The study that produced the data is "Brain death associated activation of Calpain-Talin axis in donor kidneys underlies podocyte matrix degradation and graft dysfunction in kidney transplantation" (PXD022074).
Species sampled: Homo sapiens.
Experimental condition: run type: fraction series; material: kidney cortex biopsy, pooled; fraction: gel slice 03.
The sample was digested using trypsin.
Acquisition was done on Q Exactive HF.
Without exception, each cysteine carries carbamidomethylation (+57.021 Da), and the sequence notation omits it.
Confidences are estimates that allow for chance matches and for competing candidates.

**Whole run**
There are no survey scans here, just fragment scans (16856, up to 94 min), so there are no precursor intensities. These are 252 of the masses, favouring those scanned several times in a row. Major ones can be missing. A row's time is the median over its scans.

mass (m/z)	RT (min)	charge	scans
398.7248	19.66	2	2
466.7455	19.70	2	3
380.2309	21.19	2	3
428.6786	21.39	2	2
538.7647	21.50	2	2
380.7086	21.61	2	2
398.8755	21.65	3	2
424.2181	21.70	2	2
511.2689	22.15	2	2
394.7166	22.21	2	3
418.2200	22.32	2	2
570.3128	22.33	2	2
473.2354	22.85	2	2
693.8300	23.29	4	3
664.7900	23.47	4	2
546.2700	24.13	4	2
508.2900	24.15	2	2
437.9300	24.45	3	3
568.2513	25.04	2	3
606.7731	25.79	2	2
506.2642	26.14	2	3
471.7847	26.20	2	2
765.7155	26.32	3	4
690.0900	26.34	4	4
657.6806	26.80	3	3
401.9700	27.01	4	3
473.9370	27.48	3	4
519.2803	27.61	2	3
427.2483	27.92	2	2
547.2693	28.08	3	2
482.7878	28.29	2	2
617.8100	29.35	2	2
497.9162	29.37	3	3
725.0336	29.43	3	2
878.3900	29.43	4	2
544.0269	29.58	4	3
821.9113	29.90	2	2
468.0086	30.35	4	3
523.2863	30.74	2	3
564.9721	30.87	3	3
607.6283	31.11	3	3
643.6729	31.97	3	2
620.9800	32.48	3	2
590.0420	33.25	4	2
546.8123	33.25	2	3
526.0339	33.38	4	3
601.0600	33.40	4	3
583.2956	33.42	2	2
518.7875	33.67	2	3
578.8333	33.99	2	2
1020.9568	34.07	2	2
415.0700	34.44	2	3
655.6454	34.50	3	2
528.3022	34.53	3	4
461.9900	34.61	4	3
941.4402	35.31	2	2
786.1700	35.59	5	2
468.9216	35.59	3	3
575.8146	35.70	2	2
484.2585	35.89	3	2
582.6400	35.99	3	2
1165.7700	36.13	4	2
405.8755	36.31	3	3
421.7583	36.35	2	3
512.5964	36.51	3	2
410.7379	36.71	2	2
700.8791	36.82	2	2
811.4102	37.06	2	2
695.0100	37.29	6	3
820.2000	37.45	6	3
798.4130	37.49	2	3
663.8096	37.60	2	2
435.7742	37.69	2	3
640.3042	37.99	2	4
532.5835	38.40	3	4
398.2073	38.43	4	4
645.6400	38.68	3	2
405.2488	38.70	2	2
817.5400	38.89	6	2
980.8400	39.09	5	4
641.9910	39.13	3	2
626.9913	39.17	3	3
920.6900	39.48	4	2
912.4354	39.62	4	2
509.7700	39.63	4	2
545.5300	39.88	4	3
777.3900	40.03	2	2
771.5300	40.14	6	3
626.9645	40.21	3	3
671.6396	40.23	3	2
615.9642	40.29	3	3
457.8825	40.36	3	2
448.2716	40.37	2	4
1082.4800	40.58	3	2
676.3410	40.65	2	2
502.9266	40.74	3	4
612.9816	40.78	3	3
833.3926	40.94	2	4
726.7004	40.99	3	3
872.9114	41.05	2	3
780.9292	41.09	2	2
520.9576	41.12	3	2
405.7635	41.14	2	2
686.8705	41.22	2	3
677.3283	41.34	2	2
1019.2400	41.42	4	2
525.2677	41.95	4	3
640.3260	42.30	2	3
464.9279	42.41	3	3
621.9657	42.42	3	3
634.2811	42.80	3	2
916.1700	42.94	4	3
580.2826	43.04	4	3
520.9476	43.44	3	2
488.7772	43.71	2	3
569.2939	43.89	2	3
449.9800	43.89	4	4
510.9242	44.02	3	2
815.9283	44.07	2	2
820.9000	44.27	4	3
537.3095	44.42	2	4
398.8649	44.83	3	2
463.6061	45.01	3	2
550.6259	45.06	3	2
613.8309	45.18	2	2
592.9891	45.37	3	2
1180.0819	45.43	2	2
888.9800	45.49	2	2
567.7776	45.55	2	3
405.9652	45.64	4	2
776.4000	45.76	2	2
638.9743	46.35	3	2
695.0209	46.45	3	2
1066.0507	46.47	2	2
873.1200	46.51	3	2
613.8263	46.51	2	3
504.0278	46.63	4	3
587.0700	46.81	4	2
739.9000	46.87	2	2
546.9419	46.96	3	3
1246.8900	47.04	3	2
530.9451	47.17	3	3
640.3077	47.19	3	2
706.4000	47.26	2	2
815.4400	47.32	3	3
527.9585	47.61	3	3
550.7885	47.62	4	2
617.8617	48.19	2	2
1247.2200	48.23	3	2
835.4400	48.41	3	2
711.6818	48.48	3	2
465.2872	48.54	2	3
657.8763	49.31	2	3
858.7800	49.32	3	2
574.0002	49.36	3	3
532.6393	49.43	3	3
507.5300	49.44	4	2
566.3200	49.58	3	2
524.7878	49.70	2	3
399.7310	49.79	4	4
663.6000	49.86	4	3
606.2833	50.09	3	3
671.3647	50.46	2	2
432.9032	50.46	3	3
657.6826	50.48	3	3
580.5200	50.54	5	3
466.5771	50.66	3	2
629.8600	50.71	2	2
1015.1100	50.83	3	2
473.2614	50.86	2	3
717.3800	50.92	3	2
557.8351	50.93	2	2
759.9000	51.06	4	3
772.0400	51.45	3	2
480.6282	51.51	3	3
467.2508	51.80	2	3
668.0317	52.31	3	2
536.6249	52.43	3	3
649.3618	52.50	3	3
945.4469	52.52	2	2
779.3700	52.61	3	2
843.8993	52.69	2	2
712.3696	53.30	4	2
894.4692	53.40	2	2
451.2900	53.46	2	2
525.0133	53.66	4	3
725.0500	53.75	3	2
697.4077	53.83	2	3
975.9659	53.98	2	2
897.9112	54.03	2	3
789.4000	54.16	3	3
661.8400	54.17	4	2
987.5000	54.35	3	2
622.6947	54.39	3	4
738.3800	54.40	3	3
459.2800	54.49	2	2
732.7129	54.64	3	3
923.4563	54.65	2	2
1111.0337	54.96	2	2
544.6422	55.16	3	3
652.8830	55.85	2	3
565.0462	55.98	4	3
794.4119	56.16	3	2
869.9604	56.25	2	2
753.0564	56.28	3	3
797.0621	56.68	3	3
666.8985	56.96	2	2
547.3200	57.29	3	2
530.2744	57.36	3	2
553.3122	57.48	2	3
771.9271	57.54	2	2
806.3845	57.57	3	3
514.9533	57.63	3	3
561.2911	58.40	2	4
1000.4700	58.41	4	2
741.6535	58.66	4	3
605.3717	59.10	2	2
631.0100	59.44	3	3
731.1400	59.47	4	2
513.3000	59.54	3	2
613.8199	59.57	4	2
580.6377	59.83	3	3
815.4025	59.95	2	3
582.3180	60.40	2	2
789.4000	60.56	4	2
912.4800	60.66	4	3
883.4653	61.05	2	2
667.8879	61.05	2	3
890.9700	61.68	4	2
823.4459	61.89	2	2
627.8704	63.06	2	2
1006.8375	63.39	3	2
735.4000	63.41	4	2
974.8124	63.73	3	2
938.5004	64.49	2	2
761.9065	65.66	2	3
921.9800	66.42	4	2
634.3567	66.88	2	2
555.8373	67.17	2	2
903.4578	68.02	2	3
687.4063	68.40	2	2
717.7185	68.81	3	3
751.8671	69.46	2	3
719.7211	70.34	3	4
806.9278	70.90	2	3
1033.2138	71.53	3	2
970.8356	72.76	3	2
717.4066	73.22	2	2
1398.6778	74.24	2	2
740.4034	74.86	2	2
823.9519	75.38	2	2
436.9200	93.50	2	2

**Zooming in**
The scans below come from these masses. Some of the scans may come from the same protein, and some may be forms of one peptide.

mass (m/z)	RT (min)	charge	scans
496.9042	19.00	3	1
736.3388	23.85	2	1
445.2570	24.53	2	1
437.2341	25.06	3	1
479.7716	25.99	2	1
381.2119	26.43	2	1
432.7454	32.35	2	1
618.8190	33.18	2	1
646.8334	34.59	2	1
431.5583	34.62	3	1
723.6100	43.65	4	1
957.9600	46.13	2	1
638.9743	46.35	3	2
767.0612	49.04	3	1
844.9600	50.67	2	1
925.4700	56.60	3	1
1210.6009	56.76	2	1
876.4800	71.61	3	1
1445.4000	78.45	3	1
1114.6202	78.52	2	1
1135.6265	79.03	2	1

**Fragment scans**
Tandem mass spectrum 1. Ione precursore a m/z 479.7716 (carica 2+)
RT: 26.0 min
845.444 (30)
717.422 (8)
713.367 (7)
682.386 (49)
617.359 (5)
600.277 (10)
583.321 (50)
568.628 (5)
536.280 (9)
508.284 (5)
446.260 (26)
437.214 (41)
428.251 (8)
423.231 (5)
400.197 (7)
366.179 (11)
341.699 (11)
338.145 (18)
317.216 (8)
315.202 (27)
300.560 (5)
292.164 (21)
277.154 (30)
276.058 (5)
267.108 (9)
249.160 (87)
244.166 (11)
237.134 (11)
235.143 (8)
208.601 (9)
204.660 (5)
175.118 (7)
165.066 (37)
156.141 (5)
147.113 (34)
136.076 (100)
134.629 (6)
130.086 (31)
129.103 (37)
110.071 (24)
Best candidate: LYVHEAVK
Probability correct: 99%
Assigned peaks:
845.444 (30) = y7
717.422 (8) = ?
713.367 (7) = b6
682.386 (49) = y6
617.359 (5) = ?
600.277 (10) = ?
583.321 (50) = y5
568.628 (5) = ?
536.280 (9) = ?
508.284 (5) = ?
446.260 (26) = y4
437.214 (41) = VHEA internal
428.251 (8) = y4-H2O
423.231 (5) = y7^2+
400.197 (7) = YVH internal
366.179 (11) = VHE internal
341.699 (11) = y6^2+
338.145 (18) = HEA internal
317.216 (8) = y3
315.202 (27) = ?
300.560 (5) = ?
292.164 (21) = y5^2+
277.154 (30) = b2
276.058 (5) = ?
267.108 (9) = HE internal
249.160 (87) = a2
244.166 (11) = ?
237.134 (11) = VH internal
235.143 (8) = ?
208.601 (9) = ?
204.660 (5) = ?
175.118 (7) = ?
165.066 (37) = ?
156.141 (5) = ?
147.113 (34) = y1
136.076 (100) = imm(Y)
134.629 (6) = ?
130.086 (31) = y1-NH3
129.103 (37) = y1-H2O
110.071 (24) = imm(H)

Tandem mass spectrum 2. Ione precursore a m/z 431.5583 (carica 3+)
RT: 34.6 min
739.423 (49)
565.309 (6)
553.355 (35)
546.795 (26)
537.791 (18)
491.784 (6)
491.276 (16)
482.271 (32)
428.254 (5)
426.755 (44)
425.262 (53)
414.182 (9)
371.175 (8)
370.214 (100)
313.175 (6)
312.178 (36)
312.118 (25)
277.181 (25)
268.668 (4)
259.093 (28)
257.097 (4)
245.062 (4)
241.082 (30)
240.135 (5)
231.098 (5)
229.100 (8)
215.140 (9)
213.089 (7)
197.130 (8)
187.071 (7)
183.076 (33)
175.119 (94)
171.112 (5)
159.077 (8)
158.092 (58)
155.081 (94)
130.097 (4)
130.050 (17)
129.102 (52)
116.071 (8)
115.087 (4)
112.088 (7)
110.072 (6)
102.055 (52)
Best candidate: (-17.03)-QAEEIGEKLHR
Probability correct: 99%
Assigned peaks:
739.423 (49) = y6
565.309 (6) = ?
553.355 (35) = y4
546.795 (26) = y9-H2O^2+
537.791 (18) = ?
491.784 (6) = ?
491.276 (16) = y8^2+
482.271 (32) = y8-H2O^2+
428.254 (5) = ?
426.755 (44) = y7^2+
425.262 (53) = y3
414.182 (9) = ?
371.175 (8) = ?
370.214 (100) = y6^2+
313.175 (6) = ?
312.178 (36) = y2
312.118 (25) = b3
277.181 (25) = y4^2+
268.668 (4) = y4-NH3^2+
259.093 (28) = EE internal
257.097 (4) = ?
245.062 (4) = ?
241.082 (30) = EE-H2O internal
240.135 (5) = ?
231.098 (5) = EE-CO internal
229.100 (8) = ?
215.140 (9) = ?
213.089 (7) = ?
197.130 (8) = ?
187.071 (7) = GE internal
183.076 (33) = b2
175.119 (94) = y1
171.112 (5) = IG internal
159.077 (8) = GE-CO internal
158.092 (58) = y1-NH3
155.081 (94) = a2
130.097 (4) = ?
130.050 (17) = ?
129.102 (52) = ?
116.071 (8) = ?
115.087 (4) = ?
112.088 (7) = imm(R-NH3)
110.072 (6) = imm(H)
102.055 (52) = imm(E)

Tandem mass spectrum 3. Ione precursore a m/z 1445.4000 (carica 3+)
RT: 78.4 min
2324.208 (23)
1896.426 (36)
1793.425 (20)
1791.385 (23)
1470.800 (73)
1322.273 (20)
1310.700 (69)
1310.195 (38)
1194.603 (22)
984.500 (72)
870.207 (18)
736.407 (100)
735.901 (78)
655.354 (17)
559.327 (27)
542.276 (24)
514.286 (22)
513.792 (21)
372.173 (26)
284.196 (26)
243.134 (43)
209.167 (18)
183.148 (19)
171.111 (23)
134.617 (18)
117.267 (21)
Best candidate: GIIGNDGRHYILDLLRTFPPDLN(+0.98)FLPVPGEELPEECAR
Probability correct: 30%
Alternative assignments: GIIGNDGRHYILDLLRTFPPDLNFLPVPGEELPEECAR picked at isotope +1 (25%)
Deamidation and a 13C precursor both add about 1 Da.
Assigned peaks for the first candidate:
2324.208 (23) = ?
1896.426 (36) = ?
1793.425 (20) = ?
1791.385 (23) = ?
1470.800 (73) = ?
1322.273 (20) = ?
1310.700 (69) = ?
1310.195 (38) = ?
1194.603 (22) = ?
984.500 (72) = ?
870.207 (18) = ?
736.407 (100) = ?
735.901 (78) = ?
655.354 (17) = b12^2+
559.327 (27) = ?
542.276 (24) = b10^2+
514.286 (22) = ?
513.792 (21) = ?
372.173 (26) = ?
284.196 (26) = b3
243.134 (43) = ?
209.167 (18) = ?
183.148 (19) = ?
171.111 (23) = b2
134.617 (18) = ?
117.267 (21) = ?

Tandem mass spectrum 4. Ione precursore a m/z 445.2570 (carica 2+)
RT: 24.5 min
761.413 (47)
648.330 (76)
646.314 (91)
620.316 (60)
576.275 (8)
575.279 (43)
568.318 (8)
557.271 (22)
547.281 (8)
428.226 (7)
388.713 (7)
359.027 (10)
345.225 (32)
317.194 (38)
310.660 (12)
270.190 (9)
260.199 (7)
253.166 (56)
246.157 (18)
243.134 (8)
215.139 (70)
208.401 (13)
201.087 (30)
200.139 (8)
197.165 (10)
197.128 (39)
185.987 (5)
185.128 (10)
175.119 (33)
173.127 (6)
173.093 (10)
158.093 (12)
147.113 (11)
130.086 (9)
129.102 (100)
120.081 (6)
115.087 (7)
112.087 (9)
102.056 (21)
Best candidate: KLTSDLGR
Probability correct: 99%
Assigned peaks:
761.413 (47) = y7
648.330 (76) = y6
646.314 (91) = ?
620.316 (60) = ?
576.275 (8) = ?
575.279 (43) = ?
568.318 (8) = ?
557.271 (22) = ?
547.281 (8) = y5
428.226 (7) = ?
388.713 (7) = ?
359.027 (10) = ?
345.225 (32) = y3
317.194 (38) = ?
310.660 (12) = ?
270.190 (9) = ?
260.199 (7) = ?
253.166 (56) = ?
246.157 (18) = ?
243.134 (8) = ?
215.139 (70) = ?
208.401 (13) = ?
201.087 (30) = ?
200.139 (8) = ?
197.165 (10) = ?
197.128 (39) = ?
185.987 (5) = ?
185.128 (10) = ?
175.119 (33) = y1
173.127 (6) = ?
173.093 (10) = ?
158.093 (12) = y1-NH3
147.113 (11) = ?
130.086 (9) = ?
129.102 (100) = ?
120.081 (6) = ?
115.087 (7) = ?
112.087 (9) = imm(R-NH3)
102.056 (21) = ?

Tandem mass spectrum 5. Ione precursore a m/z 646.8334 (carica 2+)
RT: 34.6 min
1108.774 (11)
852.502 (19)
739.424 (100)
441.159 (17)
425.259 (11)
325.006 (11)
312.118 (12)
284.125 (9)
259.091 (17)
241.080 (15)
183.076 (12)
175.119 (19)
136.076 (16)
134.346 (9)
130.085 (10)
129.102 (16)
The same neutral mass as scan 2, in a different charge state and at about the same time. Shared peaks include scan 2's b2, b3, y1, y3 and y6.
Best candidate: (-17.03)-QAEEIGEKLHR
Probability correct: 99%
Assigned peaks:
1108.774 (11) = ?
852.502 (19) = y7
739.424 (100) = y6
441.159 (17) = b4
425.259 (11) = y3
325.006 (11) = ?
312.118 (12) = b3
284.125 (9) = a3
259.091 (17) = EE internal
241.080 (15) = EE-H2O internal
183.076 (12) = b2
175.119 (19) = y1
136.076 (16) = ?
134.346 (9) = ?
130.085 (10) = ?
129.102 (16) = ?

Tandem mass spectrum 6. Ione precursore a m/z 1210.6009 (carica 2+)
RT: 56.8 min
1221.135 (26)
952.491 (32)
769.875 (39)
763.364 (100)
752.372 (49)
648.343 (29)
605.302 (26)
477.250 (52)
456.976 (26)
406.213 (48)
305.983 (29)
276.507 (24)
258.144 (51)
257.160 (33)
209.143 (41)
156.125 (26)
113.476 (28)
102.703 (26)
Best candidate: AVTGYRDPYSGSTISLFQAMQK
Probability correct: 90%
Assigned peaks:
1221.135 (26) = ?
952.491 (32) = y8
769.875 (39) = ?
763.364 (100) = b7
752.372 (49) = y6
648.343 (29) = b6
605.302 (26) = y5
477.250 (52) = y4
456.976 (26) = ?
406.213 (48) = y3
305.983 (29) = ?
276.507 (24) = ?
258.144 (51) = y2-NH3
257.160 (33) = y2-H2O
209.143 (41) = ?
156.125 (26) = ?
113.476 (28) = ?
102.703 (26) = ?

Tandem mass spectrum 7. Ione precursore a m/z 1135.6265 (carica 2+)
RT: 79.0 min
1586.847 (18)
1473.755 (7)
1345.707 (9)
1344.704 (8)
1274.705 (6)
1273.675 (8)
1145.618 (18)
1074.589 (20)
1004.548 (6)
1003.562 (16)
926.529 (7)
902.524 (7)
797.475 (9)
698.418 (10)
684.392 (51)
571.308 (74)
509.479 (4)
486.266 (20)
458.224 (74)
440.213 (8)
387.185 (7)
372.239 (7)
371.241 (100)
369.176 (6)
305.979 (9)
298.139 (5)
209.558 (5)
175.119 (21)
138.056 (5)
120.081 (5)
Best candidate: (+42.01)-ATTAALLLEAQAATGFLVDPVR
Probability correct: 90%
Assigned peaks:
1586.847 (18) = y15
1473.755 (7) = y14
1345.707 (9) = y13 M+1
1344.704 (8) = y13
1274.705 (6) = ?
1273.675 (8) = y12
1145.618 (18) = y11
1074.589 (20) = y10
1004.548 (6) = ?
1003.562 (16) = y9
926.529 (7) = b9
902.524 (7) = ?
797.475 (9) = b8
698.418 (10) = y6
684.392 (51) = b7
571.308 (74) = b6
509.479 (4) = ?
486.266 (20) = y4
458.224 (74) = b5
440.213 (8) = b5-H2O
387.185 (7) = b4
372.239 (7) = ?
371.241 (100) = y3
369.176 (6) = b4-H2O
305.979 (9) = ?
298.139 (5) = b3-H2O
209.558 (5) = ?
175.119 (21) = y1
138.056 (5) = ?
120.081 (5) = imm(F)

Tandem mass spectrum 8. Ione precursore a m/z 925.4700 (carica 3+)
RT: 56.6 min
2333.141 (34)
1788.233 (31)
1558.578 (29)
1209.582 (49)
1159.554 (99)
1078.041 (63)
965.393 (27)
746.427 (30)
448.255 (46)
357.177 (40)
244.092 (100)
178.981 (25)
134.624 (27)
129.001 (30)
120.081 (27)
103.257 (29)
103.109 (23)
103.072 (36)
Best candidate: GGELVYTDSEARDVFEKATVSAPFGK picked at isotope +1
Probability correct: 60%
Assigned peaks:
2333.141 (34) = ?
1788.233 (31) = ?
1558.578 (29) = ?
1209.582 (49) = ?
1159.554 (99) = y21^2+
1078.041 (63) = y20^2+
965.393 (27) = ?
746.427 (30) = ?
448.255 (46) = y4
357.177 (40) = b4
244.092 (100) = b3
178.981 (25) = ?
134.624 (27) = ?
129.001 (30) = ?
120.081 (27) = imm(F)
103.257 (29) = ?
103.109 (23) = ?
103.072 (36) = ?

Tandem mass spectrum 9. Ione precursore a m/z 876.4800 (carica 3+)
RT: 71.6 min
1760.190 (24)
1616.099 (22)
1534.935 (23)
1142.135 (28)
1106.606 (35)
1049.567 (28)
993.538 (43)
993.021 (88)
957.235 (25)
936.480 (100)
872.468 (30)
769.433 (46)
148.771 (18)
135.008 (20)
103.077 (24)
Best candidate: ATTAALLLEAQAATGFLVDPVRN(+0.98)QR
Probability correct: 40%
Alternative assignments: ATTAALLLEAQAATGFLVDPVRNQ(+0.98)R (10%); ATTAALLLEAQ(+0.98)AATGFLVDPVRNQR (10%)
Same sequence; the site is what is uncertain.
Assigned peaks for the first candidate:
1760.190 (24) = ?
1616.099 (22) = ?
1534.935 (23) = ?
1142.135 (28) = y21^2+
1106.606 (35) = y20^2+
1049.567 (28) = ?
993.538 (43) = y18^2+
993.021 (88) = ?
957.235 (25) = ?
936.480 (100) = ?
872.468 (30) = y16^2+
769.433 (46) = ?
148.771 (18) = ?
135.008 (20) = ?
103.077 (24) = ?

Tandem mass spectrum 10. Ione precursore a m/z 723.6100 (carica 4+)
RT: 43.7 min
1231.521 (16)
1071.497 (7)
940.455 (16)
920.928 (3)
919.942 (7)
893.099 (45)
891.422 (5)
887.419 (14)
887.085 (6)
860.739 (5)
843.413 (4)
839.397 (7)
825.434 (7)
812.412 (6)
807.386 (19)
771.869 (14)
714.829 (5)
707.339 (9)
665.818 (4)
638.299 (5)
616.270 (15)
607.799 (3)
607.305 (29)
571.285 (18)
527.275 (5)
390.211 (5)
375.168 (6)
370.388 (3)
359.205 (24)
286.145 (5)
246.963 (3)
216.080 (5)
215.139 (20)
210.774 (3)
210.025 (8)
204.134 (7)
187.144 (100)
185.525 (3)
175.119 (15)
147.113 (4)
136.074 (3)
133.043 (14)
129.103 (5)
Best candidate: TLPNGRDALDGPAAEAEPEHSFDGLRR
Probability correct: 90%
Assigned peaks:
1231.521 (16) = ?
1071.497 (7) = ?
940.455 (16) = ?
920.928 (3) = ?
919.942 (7) = y17^2+
893.099 (45) = y25^3+
891.422 (5) = y16^2+
887.419 (14) = ?
887.085 (6) = ?
860.739 (5) = y24^3+
843.413 (4) = ?
839.397 (7) = ?
825.434 (7) = b8
812.412 (6) = ?
807.386 (19) = y14^2+
771.869 (14) = y13^2+
714.829 (5) = ?
707.339 (9) = y12^2+
665.818 (4) = ?
638.299 (5) = ?
616.270 (15) = ?
607.799 (3) = ?
607.305 (29) = y10^2+
571.285 (18) = ?
527.275 (5) = b10^2+
390.211 (5) = ?
375.168 (6) = ?
370.388 (3) = ?
359.205 (24) = ?
286.145 (5) = ?
246.963 (3) = ?
216.080 (5) = ?
215.139 (20) = b2
210.774 (3) = ?
210.025 (8) = ?
204.134 (7) = ?
187.144 (100) = a2
185.525 (3) = ?
175.119 (15) = y1
147.113 (4) = ?
136.074 (3) = ?
133.043 (14) = ?
129.103 (5) = ?

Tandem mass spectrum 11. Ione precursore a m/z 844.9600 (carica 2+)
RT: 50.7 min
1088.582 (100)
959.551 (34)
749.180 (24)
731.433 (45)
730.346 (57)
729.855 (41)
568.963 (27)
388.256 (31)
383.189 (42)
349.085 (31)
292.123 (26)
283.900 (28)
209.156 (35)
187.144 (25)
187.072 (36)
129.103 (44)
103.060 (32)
Best candidate: EGLTSIEEVTKNLQK
Probability correct: 90%
Assigned peaks:
1088.582 (100) = y9
959.551 (34) = y8
749.180 (24) = ?
731.433 (45) = y6
730.346 (57) = ?
729.855 (41) = ?
568.963 (27) = ?
388.256 (31) = y3
383.189 (42) = b4-H2O
349.085 (31) = ?
292.123 (26) = ?
283.900 (28) = ?
209.156 (35) = ?
187.144 (25) = ?
187.072 (36) = b2
129.103 (44) = y1-H2O
103.060 (32) = ?

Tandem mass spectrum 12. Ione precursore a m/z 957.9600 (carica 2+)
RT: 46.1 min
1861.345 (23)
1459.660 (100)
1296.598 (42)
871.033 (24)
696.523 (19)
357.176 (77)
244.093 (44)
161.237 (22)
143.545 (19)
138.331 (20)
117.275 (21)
Best candidate: GGELVYTDSEARDVFEK
Probability correct: 90%
Assigned peaks:
1861.345 (23) = ?
1459.660 (100) = y12
1296.598 (42) = y11
871.033 (24) = ?
696.523 (19) = ?
357.176 (77) = b4
244.093 (44) = b3
161.237 (22) = ?
143.545 (19) = ?
138.331 (20) = ?
117.275 (21) = ?

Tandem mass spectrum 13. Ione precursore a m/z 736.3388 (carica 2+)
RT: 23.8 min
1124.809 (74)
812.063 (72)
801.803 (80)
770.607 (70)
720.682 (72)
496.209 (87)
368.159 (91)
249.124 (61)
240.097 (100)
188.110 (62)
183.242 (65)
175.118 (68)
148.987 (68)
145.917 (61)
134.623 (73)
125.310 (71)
Best candidate: (-17.03)-QQQQMEQERQR
Probability correct: 90%
Assigned peaks:
1124.809 (74) = ?
812.063 (72) = ?
801.803 (80) = ?
770.607 (70) = ?
720.682 (72) = ?
496.209 (87) = b4
368.159 (91) = b3
249.124 (61) = ?
240.097 (100) = b2
188.110 (62) = ?
183.242 (65) = ?
175.118 (68) = y1
148.987 (68) = ?
145.917 (61) = ?
134.623 (73) = ?
125.310 (71) = ?

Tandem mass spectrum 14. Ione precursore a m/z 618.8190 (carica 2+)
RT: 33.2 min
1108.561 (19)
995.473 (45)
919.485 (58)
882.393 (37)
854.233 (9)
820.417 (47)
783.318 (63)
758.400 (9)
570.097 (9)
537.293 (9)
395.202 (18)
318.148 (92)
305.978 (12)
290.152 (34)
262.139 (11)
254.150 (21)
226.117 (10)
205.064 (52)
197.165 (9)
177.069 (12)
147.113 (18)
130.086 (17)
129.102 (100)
Best candidate: M(+15.99)GIVGPEFKDK
Probability correct: 99%
Assigned peaks:
1108.561 (19) = ?
995.473 (45) = ?
919.485 (58) = y8
882.393 (37) = ?
854.233 (9) = ?
820.417 (47) = y7
783.318 (63) = ?
758.400 (9) = ?
570.097 (9) = ?
537.293 (9) = ?
395.202 (18) = ?
318.148 (92) = b3
305.978 (12) = ?
290.152 (34) = a3
262.139 (11) = y2
254.150 (21) = b3-CH4SO
226.117 (10) = ?
205.064 (52) = b2
197.165 (9) = ?
177.069 (12) = a2
147.113 (18) = y1
130.086 (17) = y1-NH3
129.102 (100) = y1-H2O

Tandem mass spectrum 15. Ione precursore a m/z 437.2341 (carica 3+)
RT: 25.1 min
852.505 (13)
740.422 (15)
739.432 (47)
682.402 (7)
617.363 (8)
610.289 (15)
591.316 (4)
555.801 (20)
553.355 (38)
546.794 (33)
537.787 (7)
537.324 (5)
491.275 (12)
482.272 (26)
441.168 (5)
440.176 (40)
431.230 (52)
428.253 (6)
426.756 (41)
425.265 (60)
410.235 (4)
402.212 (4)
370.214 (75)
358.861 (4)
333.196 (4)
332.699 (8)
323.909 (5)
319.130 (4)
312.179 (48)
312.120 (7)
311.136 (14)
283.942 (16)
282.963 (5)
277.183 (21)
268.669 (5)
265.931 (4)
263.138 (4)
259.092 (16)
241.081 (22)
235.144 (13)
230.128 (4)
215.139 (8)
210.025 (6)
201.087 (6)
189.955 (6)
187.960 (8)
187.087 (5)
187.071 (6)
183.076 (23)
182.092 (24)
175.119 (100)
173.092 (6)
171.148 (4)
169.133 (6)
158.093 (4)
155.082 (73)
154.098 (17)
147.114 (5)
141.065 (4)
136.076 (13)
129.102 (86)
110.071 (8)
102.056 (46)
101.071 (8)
Against scan 2, this peptide measures about 17.03 Da heavier. Recurring here: that scan's y2, y3, y4, y4^2+, y6, y6^2+, y7^2+ and y8^2+.
Best candidate: QAEEIGEKLHR
Probability correct: 99%
Assigned peaks:
852.505 (13) = y7
740.422 (15) = ?
739.432 (47) = y6
682.402 (7) = y5
617.363 (8) = ?
610.289 (15) = b6-H2O
591.316 (4) = y10^2+
555.801 (20) = y9^2+
553.355 (38) = y4
546.794 (33) = y9-H2O^2+
537.787 (7) = ?
537.324 (5) = ?
491.275 (12) = y8^2+
482.272 (26) = y8-H2O^2+
441.168 (5) = b4-NH3
440.176 (40) = b4-H2O
431.230 (52) = parent-H2O^3+
428.253 (6) = IGEK internal
426.756 (41) = y7^2+
425.265 (60) = y3
410.235 (4) = ?
402.212 (4) = ?
370.214 (75) = y6^2+
358.861 (4) = ?
333.196 (4) = y5-NH3^2+
332.699 (8) = y5-H2O^2+
323.909 (5) = ?
319.130 (4) = ?
312.179 (48) = y2
312.120 (7) = b3-NH3
311.136 (14) = b3-H2O
283.942 (16) = ?
282.963 (5) = ?
277.183 (21) = y4^2+
268.669 (5) = y4-NH3^2+
265.931 (4) = ?
263.138 (4) = ?
259.092 (16) = EE internal
241.081 (22) = EE-H2O internal
235.144 (13) = ?
230.128 (4) = ?
215.139 (8) = ?
210.025 (6) = ?
201.087 (6) = AE internal
189.955 (6) = ?
187.960 (8) = ?
187.087 (5) = ?
187.071 (6) = GE internal
183.076 (23) = b2-NH3
182.092 (24) = b2-H2O
175.119 (100) = y1
173.092 (6) = AE-CO internal
171.148 (4) = ?
169.133 (6) = ?
158.093 (4) = y1-NH3
155.082 (73) = ?
154.098 (17) = ?
147.114 (5) = ?
141.065 (4) = ?
136.076 (13) = ?
129.102 (86) = ?
110.071 (8) = imm(H)
102.056 (46) = imm(E)
101.071 (8) = a1

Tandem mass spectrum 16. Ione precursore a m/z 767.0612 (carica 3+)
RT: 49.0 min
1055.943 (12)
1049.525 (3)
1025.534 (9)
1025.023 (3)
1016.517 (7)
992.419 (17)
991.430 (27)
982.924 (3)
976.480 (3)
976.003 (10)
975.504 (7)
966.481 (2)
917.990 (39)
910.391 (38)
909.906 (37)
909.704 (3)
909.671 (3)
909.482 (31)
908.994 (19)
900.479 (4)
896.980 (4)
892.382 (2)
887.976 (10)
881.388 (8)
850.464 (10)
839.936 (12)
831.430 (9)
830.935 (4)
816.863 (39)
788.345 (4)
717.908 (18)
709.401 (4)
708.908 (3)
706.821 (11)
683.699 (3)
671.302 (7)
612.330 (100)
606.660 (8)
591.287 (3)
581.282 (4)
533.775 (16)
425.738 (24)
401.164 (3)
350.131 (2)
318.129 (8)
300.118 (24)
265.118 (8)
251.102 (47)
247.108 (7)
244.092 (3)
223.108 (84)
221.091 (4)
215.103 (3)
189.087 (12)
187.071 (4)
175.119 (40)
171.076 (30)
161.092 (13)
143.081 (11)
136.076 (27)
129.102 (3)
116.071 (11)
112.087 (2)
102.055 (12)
Best candidate: SYVDPSTDERLSYTQLLRR
Probability correct: 90%
Assigned peaks:
1055.943 (12) = ?
1049.525 (3) = ?
1025.534 (9) = ?
1025.023 (3) = ?
1016.517 (7) = y17-NH3^2+
992.419 (17) = ?
991.430 (27) = ?
982.924 (3) = ?
976.480 (3) = ?
976.003 (10) = y16^2+ M+1
975.504 (7) = y16^2+
966.481 (2) = ?
917.990 (39) = y15^2+
910.391 (38) = ?
909.906 (37) = ?
909.704 (3) = ?
909.671 (3) = ?
909.482 (31) = y15-NH3^2+
908.994 (19) = ?
900.479 (4) = ?
896.980 (4) = ?
892.382 (2) = ?
887.976 (10) = ?
881.388 (8) = ?
850.464 (10) = ?
839.936 (12) = ?
831.430 (9) = ?
830.935 (4) = ?
816.863 (39) = ?
788.345 (4) = ?
717.908 (18) = y11^2+
709.401 (4) = y11-NH3^2+
708.908 (3) = y11-H2O^2+
706.821 (11) = ?
683.699 (3) = ?
671.302 (7) = ?
612.330 (100) = ?
606.660 (8) = ?
591.287 (3) = ?
581.282 (4) = ?
533.775 (16) = ?
425.738 (24) = ?
401.164 (3) = DPST internal
350.131 (2) = ?
318.129 (8) = ?
300.118 (24) = DPS internal
265.118 (8) = ?
251.102 (47) = b2
247.108 (7) = ?
244.092 (3) = ?
223.108 (84) = a2
221.091 (4) = ?
215.103 (3) = ?
189.087 (12) = ?
187.071 (4) = ?
175.119 (40) = y1
171.076 (30) = ?
161.092 (13) = ?
143.081 (11) = ?
136.076 (27) = imm(Y)
129.102 (3) = ?
116.071 (11) = ?
112.087 (2) = imm(R-NH3)
102.055 (12) = imm(E)

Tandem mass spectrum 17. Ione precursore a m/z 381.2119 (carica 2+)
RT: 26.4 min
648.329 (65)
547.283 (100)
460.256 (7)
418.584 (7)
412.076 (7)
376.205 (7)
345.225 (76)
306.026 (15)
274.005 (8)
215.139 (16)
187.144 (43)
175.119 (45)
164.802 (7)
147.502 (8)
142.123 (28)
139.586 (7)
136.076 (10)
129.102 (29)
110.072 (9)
Relative to scan 4, the neutral mass is about 128.09 Da lighter. Recurring here: scan 4's y1, y3, y5 and y6.
Best candidate: LTSDLGR
Probability correct: 99%
Assigned peaks:
648.329 (65) = y6
547.283 (100) = y5
460.256 (7) = y4
418.584 (7) = ?
412.076 (7) = ?
376.205 (7) = ?
345.225 (76) = y3
306.026 (15) = ?
274.005 (8) = ?
215.139 (16) = b2
187.144 (43) = a2
175.119 (45) = y1
164.802 (7) = ?
147.502 (8) = ?
142.123 (28) = ?
139.586 (7) = ?
136.076 (10) = ?
129.102 (29) = ?
110.072 (9) = ?

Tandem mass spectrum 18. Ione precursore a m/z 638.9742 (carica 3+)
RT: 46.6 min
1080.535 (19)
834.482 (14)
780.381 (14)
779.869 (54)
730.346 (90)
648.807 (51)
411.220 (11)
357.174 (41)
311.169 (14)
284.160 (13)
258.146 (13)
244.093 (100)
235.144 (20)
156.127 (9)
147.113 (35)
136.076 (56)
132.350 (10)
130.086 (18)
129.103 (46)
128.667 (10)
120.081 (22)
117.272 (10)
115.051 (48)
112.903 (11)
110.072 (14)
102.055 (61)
Best candidate: GGELVYTDSEARDVFEK
Probability correct: 90%
Assigned peaks:
1080.535 (19) = y9
834.482 (14) = ?
780.381 (14) = ?
779.869 (54) = y13^2+
730.346 (90) = y12^2+
648.807 (51) = y11^2+
411.220 (11) = ?
357.174 (41) = b4
311.169 (14) = ?
284.160 (13) = ?
258.146 (13) = y2-H2O
244.093 (100) = b3
235.144 (20) = ?
156.127 (9) = ?
147.113 (35) = y1
136.076 (56) = imm(Y)
132.350 (10) = ?
130.086 (18) = y1-NH3
129.103 (46) = y1-H2O
128.667 (10) = ?
120.081 (22) = imm(F)
117.272 (10) = ?
115.051 (48) = b2
112.903 (11) = ?
110.072 (14) = ?
102.055 (61) = imm(E)

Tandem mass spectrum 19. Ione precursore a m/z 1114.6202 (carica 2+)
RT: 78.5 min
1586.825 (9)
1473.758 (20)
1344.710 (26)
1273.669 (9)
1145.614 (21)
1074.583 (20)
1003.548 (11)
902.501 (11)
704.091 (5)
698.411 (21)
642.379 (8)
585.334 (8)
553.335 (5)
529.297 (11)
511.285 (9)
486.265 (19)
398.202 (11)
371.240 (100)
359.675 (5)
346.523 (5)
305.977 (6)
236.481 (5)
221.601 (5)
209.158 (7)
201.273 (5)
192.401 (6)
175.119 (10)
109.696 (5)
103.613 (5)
Relative to scan 7, the neutral mass is about 42.01 Da lighter. The peaks in common include that scan's y6, y9, y10, y11, y12, y13, y14 and y15. Moved by the same mass: that scan's b6 to 529.297, b7 to 642.379.
Best candidate: ATTAALLLEAQAATGFLVDPVR
Probability correct: 99%
Assigned peaks:
1586.825 (9) = y15
1473.758 (20) = y14
1344.710 (26) = y13
1273.669 (9) = y12
1145.614 (21) = y11
1074.583 (20) = y10
1003.548 (11) = y9
902.501 (11) = y8
704.091 (5) = ?
698.411 (21) = y6
642.379 (8) = b7
585.334 (8) = y5
553.335 (5) = ?
529.297 (11) = b6
511.285 (9) = b6-H2O
486.265 (19) = y4
398.202 (11) = b5-H2O
371.240 (100) = y3
359.675 (5) = ?
346.523 (5) = ?
305.977 (6) = ?
236.481 (5) = ?
221.601 (5) = ?
209.158 (7) = ?
201.273 (5) = ?
192.401 (6) = ?
175.119 (10) = y1
109.696 (5) = ?
103.613 (5) = ?

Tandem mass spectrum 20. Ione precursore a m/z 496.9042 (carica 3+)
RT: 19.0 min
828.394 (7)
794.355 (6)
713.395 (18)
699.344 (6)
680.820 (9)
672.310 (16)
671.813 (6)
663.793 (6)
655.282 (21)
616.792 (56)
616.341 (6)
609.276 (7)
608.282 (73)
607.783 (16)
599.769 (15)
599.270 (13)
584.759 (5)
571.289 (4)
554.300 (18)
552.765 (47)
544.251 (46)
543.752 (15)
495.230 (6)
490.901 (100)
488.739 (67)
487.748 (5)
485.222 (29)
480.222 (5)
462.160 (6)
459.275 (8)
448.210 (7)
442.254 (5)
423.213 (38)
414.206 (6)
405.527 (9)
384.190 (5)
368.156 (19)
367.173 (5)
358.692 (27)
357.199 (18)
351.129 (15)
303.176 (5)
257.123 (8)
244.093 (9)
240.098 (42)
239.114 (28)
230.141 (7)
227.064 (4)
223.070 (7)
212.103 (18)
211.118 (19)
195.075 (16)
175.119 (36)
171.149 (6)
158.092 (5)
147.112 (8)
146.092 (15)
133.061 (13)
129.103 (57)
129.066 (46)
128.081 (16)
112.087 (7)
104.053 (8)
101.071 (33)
Best candidate: QQQQMEQERQR
Probability correct: 99%
Assigned peaks:
828.394 (7) = y6-NH3
794.355 (6) = ?
713.395 (18) = ?
699.344 (6) = y5-NH3
680.820 (9) = y10^2+
672.310 (16) = y10-NH3^2+
671.813 (6) = y10-H2O^2+
663.793 (6) = ?
655.282 (21) = ?
616.792 (56) = y9^2+
616.341 (6) = ?
609.276 (7) = ?
608.282 (73) = y9-NH3^2+
607.783 (16) = y9-H2O^2+
599.769 (15) = ?
599.270 (13) = ?
584.759 (5) = b9-H2O^2+
571.289 (4) = y4-NH3
554.300 (18) = ?
552.765 (47) = y8^2+
544.251 (46) = y8-NH3^2+
543.752 (15) = y8-H2O^2+
495.230 (6) = b4-H2O
490.901 (100) = parent-H2O^3+
488.739 (67) = y7^2+
487.748 (5) = ?
485.222 (29) = ?
480.222 (5) = y7-NH3^2+
462.160 (6) = ?
459.275 (8) = y3
448.210 (7) = ?
442.254 (5) = y3-NH3
423.213 (38) = y6^2+
414.206 (6) = y6-H2O^2+
405.527 (9) = ?
384.190 (5) = ?
368.156 (19) = b3-NH3
367.173 (5) = b3-H2O
358.692 (27) = y5^2+
357.199 (18) = ?
351.129 (15) = ?
303.176 (5) = y2
257.123 (8) = b2
244.093 (9) = ?
240.098 (42) = b2-NH3
239.114 (28) = b2-H2O
230.141 (7) = y3^2+
227.064 (4) = ?
223.070 (7) = ?
212.103 (18) = ?
211.118 (19) = ?
195.075 (16) = ?
175.119 (36) = y1
171.149 (6) = ?
158.092 (5) = y1-NH3
147.112 (8) = ?
146.092 (15) = ?
133.061 (13) = ?
129.103 (57) = ?
129.066 (46) = ?
128.081 (16) = ?
112.087 (7) = imm(R-NH3)
104.053 (8) = imm(M)
101.071 (33) = a1

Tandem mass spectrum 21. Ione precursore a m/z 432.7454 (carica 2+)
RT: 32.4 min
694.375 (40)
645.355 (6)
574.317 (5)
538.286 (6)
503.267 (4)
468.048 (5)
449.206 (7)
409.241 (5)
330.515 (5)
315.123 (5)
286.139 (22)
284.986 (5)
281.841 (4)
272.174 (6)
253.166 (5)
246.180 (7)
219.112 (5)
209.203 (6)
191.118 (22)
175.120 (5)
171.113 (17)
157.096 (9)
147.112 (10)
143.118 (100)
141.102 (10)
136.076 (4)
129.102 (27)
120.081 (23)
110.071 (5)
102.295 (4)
Best candidate: AVGVEYVK
Probability correct: 99%
Assigned peaks:
694.375 (40) = y6
645.355 (6) = ?
574.317 (5) = ?
538.286 (6) = y4
503.267 (4) = ?
468.048 (5) = ?
449.206 (7) = ?
409.241 (5) = y3
330.515 (5) = ?
315.123 (5) = ?
286.139 (22) = GVE internal
284.986 (5) = ?
281.841 (4) = ?
272.174 (6) = ?
253.166 (5) = ?
246.180 (7) = y2
219.112 (5) = ?
209.203 (6) = ?
191.118 (22) = ?
175.120 (5) = ?
171.113 (17) = b2
157.096 (9) = VG internal
147.112 (10) = y1
143.118 (100) = a2
141.102 (10) = ?
136.076 (4) = imm(Y)
129.102 (27) = y1-H2O
120.081 (23) = ?
110.071 (5) = ?
102.295 (4) = ?

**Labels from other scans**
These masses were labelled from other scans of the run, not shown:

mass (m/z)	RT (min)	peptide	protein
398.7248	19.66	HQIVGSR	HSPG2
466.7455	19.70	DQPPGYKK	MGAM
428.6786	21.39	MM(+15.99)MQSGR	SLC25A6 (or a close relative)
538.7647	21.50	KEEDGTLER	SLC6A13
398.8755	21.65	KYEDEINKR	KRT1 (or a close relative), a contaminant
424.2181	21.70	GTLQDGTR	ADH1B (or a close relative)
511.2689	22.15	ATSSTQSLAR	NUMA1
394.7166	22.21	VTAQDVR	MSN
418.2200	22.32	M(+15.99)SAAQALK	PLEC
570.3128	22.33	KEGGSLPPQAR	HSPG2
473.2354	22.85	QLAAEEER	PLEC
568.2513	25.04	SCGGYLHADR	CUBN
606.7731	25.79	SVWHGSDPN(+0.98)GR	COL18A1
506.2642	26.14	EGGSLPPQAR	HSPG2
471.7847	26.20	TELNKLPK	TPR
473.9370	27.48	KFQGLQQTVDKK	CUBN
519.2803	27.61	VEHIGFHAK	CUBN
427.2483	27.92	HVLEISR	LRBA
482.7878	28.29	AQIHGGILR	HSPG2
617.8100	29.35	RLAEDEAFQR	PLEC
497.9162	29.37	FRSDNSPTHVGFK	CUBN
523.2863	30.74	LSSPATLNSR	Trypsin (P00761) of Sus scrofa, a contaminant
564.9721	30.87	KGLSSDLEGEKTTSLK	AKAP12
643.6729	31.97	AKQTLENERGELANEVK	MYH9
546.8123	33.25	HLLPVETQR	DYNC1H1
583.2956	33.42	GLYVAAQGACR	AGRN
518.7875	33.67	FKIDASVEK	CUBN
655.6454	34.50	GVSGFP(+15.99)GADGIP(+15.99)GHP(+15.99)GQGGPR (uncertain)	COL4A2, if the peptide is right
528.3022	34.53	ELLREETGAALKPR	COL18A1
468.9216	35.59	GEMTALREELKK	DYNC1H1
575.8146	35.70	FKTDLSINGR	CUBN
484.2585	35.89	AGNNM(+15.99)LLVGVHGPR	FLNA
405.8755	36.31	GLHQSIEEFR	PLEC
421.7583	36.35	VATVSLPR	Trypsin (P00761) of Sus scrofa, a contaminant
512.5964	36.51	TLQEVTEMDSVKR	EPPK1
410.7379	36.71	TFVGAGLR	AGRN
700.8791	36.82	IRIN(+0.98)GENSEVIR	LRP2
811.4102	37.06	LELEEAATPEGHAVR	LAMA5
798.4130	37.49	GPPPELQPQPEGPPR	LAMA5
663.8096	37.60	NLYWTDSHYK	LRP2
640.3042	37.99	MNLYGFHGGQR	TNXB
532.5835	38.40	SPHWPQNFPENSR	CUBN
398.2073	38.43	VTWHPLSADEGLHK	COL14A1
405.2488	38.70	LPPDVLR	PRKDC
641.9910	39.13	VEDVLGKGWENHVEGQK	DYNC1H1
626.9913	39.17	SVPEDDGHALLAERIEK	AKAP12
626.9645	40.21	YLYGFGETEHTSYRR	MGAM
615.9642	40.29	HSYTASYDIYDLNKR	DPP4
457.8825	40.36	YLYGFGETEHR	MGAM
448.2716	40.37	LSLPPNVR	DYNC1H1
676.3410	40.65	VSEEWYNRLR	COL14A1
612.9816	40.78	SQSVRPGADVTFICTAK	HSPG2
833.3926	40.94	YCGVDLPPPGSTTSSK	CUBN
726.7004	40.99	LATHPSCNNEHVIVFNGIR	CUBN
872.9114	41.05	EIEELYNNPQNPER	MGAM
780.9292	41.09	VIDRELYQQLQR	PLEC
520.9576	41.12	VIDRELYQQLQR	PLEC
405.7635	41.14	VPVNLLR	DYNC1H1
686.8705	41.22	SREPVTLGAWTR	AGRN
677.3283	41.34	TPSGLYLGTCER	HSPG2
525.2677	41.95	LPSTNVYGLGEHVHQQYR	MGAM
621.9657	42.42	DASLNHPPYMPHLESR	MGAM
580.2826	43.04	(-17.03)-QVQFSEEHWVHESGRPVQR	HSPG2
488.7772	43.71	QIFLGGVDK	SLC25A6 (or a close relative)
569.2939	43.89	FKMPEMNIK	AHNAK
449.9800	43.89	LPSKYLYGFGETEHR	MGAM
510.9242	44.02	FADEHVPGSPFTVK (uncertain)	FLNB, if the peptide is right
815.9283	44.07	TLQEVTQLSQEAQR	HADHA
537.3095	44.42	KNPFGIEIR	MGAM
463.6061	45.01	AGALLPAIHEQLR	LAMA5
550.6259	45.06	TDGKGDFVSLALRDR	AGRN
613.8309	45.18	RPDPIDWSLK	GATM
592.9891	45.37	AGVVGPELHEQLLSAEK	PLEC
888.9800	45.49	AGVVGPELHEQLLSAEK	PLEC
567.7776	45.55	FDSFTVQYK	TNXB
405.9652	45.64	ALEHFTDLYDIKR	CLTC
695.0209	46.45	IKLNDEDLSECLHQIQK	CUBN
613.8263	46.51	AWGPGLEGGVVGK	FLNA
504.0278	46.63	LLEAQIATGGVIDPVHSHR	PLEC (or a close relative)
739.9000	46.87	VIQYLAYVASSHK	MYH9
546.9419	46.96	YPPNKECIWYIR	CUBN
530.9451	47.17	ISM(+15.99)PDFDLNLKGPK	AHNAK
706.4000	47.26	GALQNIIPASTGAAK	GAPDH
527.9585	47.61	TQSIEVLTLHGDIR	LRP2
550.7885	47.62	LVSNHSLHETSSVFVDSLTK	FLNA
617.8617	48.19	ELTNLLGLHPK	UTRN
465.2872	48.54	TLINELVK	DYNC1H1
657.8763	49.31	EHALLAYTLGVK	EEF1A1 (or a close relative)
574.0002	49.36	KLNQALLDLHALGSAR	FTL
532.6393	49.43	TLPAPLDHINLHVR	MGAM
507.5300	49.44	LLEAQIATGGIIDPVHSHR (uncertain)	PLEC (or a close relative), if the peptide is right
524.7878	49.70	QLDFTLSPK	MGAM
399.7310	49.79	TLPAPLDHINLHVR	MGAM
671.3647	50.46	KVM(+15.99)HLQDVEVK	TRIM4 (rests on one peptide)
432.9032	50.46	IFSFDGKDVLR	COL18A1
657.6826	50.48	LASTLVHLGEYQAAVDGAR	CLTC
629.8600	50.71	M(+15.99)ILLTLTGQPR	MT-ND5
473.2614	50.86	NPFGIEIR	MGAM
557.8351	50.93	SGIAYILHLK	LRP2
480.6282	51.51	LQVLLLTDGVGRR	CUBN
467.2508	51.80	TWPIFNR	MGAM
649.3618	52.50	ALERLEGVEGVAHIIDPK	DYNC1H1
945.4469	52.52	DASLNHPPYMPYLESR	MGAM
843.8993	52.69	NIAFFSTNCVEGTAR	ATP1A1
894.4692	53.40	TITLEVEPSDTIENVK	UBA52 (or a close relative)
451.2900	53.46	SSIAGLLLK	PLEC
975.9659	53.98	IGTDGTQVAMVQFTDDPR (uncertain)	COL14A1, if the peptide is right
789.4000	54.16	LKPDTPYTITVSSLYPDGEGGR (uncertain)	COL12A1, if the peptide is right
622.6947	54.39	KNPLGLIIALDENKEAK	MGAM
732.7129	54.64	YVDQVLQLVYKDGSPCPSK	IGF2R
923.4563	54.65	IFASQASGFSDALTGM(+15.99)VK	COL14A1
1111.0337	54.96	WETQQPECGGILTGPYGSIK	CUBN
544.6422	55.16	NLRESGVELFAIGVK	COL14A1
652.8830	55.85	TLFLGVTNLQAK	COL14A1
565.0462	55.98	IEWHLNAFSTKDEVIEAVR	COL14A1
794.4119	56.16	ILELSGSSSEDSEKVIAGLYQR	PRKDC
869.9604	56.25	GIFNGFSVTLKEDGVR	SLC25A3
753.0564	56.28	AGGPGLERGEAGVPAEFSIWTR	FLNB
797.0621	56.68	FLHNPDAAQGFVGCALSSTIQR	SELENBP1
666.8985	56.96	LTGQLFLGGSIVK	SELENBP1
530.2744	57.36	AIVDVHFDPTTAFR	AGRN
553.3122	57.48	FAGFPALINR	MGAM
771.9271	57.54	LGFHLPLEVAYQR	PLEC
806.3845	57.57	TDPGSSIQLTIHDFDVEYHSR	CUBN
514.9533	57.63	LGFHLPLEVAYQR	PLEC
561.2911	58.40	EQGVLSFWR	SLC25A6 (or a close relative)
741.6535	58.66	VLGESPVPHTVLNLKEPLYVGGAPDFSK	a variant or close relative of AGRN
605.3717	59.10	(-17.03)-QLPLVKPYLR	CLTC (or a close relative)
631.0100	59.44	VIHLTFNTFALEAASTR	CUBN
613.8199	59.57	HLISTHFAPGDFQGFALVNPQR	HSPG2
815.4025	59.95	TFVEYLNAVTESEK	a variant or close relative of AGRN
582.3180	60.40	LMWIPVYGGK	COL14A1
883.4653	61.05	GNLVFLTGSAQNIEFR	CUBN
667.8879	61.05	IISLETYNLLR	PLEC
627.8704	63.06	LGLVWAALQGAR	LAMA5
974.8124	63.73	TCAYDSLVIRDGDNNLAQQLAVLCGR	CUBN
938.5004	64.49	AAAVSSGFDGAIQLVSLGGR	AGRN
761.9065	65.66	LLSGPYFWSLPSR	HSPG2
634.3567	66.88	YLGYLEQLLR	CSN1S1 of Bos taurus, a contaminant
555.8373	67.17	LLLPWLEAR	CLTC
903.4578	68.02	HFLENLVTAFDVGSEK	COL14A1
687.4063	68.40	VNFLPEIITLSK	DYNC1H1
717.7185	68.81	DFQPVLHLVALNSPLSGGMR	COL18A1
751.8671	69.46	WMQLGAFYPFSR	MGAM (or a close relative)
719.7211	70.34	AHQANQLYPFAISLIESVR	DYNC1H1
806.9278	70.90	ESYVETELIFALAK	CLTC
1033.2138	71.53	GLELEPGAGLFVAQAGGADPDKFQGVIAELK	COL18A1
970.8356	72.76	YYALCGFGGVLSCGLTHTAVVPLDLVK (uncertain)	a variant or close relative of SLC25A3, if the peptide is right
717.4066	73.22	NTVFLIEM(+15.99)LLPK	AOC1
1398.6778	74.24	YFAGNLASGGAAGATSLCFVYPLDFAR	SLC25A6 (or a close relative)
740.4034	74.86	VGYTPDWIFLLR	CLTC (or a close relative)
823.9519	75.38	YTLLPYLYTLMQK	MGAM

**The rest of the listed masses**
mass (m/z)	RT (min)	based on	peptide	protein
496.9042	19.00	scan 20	QQQQMEQERQR	PLEC
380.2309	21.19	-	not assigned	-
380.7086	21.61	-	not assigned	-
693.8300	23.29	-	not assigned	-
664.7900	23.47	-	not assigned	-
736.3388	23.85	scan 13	(-17.03)-QQQQMEQERQR	PLEC
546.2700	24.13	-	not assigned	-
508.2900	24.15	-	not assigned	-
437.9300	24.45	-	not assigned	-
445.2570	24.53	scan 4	KLTSDLGR	RRBP1
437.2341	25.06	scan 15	QAEEIGEKLHR	PLEC
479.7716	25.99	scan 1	LYVHEAVK	PLEC
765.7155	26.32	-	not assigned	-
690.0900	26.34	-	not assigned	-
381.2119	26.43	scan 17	LTSDLGR	RRBP1
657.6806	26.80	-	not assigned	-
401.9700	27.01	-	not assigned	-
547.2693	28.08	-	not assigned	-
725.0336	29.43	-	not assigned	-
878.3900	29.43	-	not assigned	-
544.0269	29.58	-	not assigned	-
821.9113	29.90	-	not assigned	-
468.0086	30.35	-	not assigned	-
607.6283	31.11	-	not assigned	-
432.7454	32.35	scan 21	AVGVEYVK	CHDH
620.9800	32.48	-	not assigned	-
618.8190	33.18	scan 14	M(+15.99)GIVGPEFKDK	PLEC
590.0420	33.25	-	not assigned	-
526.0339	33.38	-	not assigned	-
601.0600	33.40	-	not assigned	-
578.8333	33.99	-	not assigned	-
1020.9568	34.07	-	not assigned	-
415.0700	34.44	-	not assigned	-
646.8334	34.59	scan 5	(-17.03)-QAEEIGEKLHR	PLEC
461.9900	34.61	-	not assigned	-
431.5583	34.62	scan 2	(-17.03)-QAEEIGEKLHR	PLEC
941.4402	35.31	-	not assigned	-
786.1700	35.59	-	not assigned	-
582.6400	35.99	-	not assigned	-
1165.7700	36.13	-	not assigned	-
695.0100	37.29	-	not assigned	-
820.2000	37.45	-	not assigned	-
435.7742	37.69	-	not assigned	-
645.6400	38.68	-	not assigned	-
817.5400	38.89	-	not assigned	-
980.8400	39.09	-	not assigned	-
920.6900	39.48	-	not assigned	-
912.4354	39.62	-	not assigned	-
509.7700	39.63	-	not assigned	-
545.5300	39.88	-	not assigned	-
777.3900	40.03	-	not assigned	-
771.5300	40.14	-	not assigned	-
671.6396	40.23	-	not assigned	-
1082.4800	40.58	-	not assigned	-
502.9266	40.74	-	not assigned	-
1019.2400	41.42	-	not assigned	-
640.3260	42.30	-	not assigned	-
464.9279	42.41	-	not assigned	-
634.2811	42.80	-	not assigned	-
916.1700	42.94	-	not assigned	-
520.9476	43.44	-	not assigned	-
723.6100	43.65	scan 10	TLPNGRDALDGPAAEAEPEHSFDGLRR	PLEC
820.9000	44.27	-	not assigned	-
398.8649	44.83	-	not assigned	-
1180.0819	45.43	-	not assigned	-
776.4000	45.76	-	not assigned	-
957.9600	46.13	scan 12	GGELVYTDSEARDVFEK	PLEC
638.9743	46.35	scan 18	GGELVYTDSEARDVFEK	PLEC
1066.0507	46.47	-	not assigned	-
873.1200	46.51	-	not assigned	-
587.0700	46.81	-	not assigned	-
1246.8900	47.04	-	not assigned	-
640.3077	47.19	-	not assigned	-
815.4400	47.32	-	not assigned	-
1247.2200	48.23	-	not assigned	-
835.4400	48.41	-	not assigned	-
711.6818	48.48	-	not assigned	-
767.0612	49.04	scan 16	SYVDPSTDERLSYTQLLRR	PLEC
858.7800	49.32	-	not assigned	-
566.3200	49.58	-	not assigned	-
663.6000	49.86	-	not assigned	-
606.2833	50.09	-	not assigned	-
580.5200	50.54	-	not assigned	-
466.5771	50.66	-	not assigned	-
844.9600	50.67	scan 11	EGLTSIEEVTKNLQK	PLEC
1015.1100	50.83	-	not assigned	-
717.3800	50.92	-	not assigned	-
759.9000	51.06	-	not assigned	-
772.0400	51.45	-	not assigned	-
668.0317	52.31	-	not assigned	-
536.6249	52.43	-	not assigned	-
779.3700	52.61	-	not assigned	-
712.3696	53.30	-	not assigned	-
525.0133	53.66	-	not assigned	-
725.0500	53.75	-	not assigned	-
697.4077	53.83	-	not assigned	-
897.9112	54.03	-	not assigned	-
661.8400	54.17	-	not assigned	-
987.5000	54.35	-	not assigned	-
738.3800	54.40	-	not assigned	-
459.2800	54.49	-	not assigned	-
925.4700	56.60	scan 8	GGELVYTDSEARDVFEKATVSAPFGK picked at isotope +1 (uncertain)	PLEC, if the peptide is right
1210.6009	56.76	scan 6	AVTGYRDPYSGSTISLFQAMQK	PLEC
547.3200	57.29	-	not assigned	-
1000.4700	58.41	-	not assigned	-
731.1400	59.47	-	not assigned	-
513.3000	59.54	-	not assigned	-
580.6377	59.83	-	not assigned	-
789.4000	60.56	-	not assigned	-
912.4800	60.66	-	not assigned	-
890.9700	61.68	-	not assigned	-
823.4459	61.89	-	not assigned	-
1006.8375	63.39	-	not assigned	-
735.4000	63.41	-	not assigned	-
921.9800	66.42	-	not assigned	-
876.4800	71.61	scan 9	ATTAALLLEAQAATGFLVDPVRN(+0.98)QR (only a guess)	PLEC, if the peptide is right
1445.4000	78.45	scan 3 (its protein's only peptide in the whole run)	GIIGNDGRHYILDLLRTFPPDLN(+0.98)FLPVPGEELPEECAR (only a guess)	CLUH, if the peptide is right (rests on one peptide)
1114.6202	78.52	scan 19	ATTAALLLEAQAATGFLVDPVR	PLEC
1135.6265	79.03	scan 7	(+42.01)-ATTAALLLEAQAATGFLVDPVR	PLEC
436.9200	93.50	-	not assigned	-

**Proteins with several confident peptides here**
- Scans 1, 2, 5, 6, 7, 10, 11, 12, 13, 14, 15, 16, 18, 19 and 20: 10 peptides of Plectin (PLEC, Q15149). These scans cover residues 2546-2556, 2674-2684, 2762-2788, 3028-3044, 3519-3540, 3544-3551, 3569-3590, 3982-4000, 4050-4064 and 4130-4140 of its 4684 residues. Scans 8 and 9 may belong here too.
- Scans 4 and 17: 2 peptides of Ribosome-binding protein 1 (RRBP1, Q9P2E9). These scans cover residues 1358-1365 of its 1410 residues.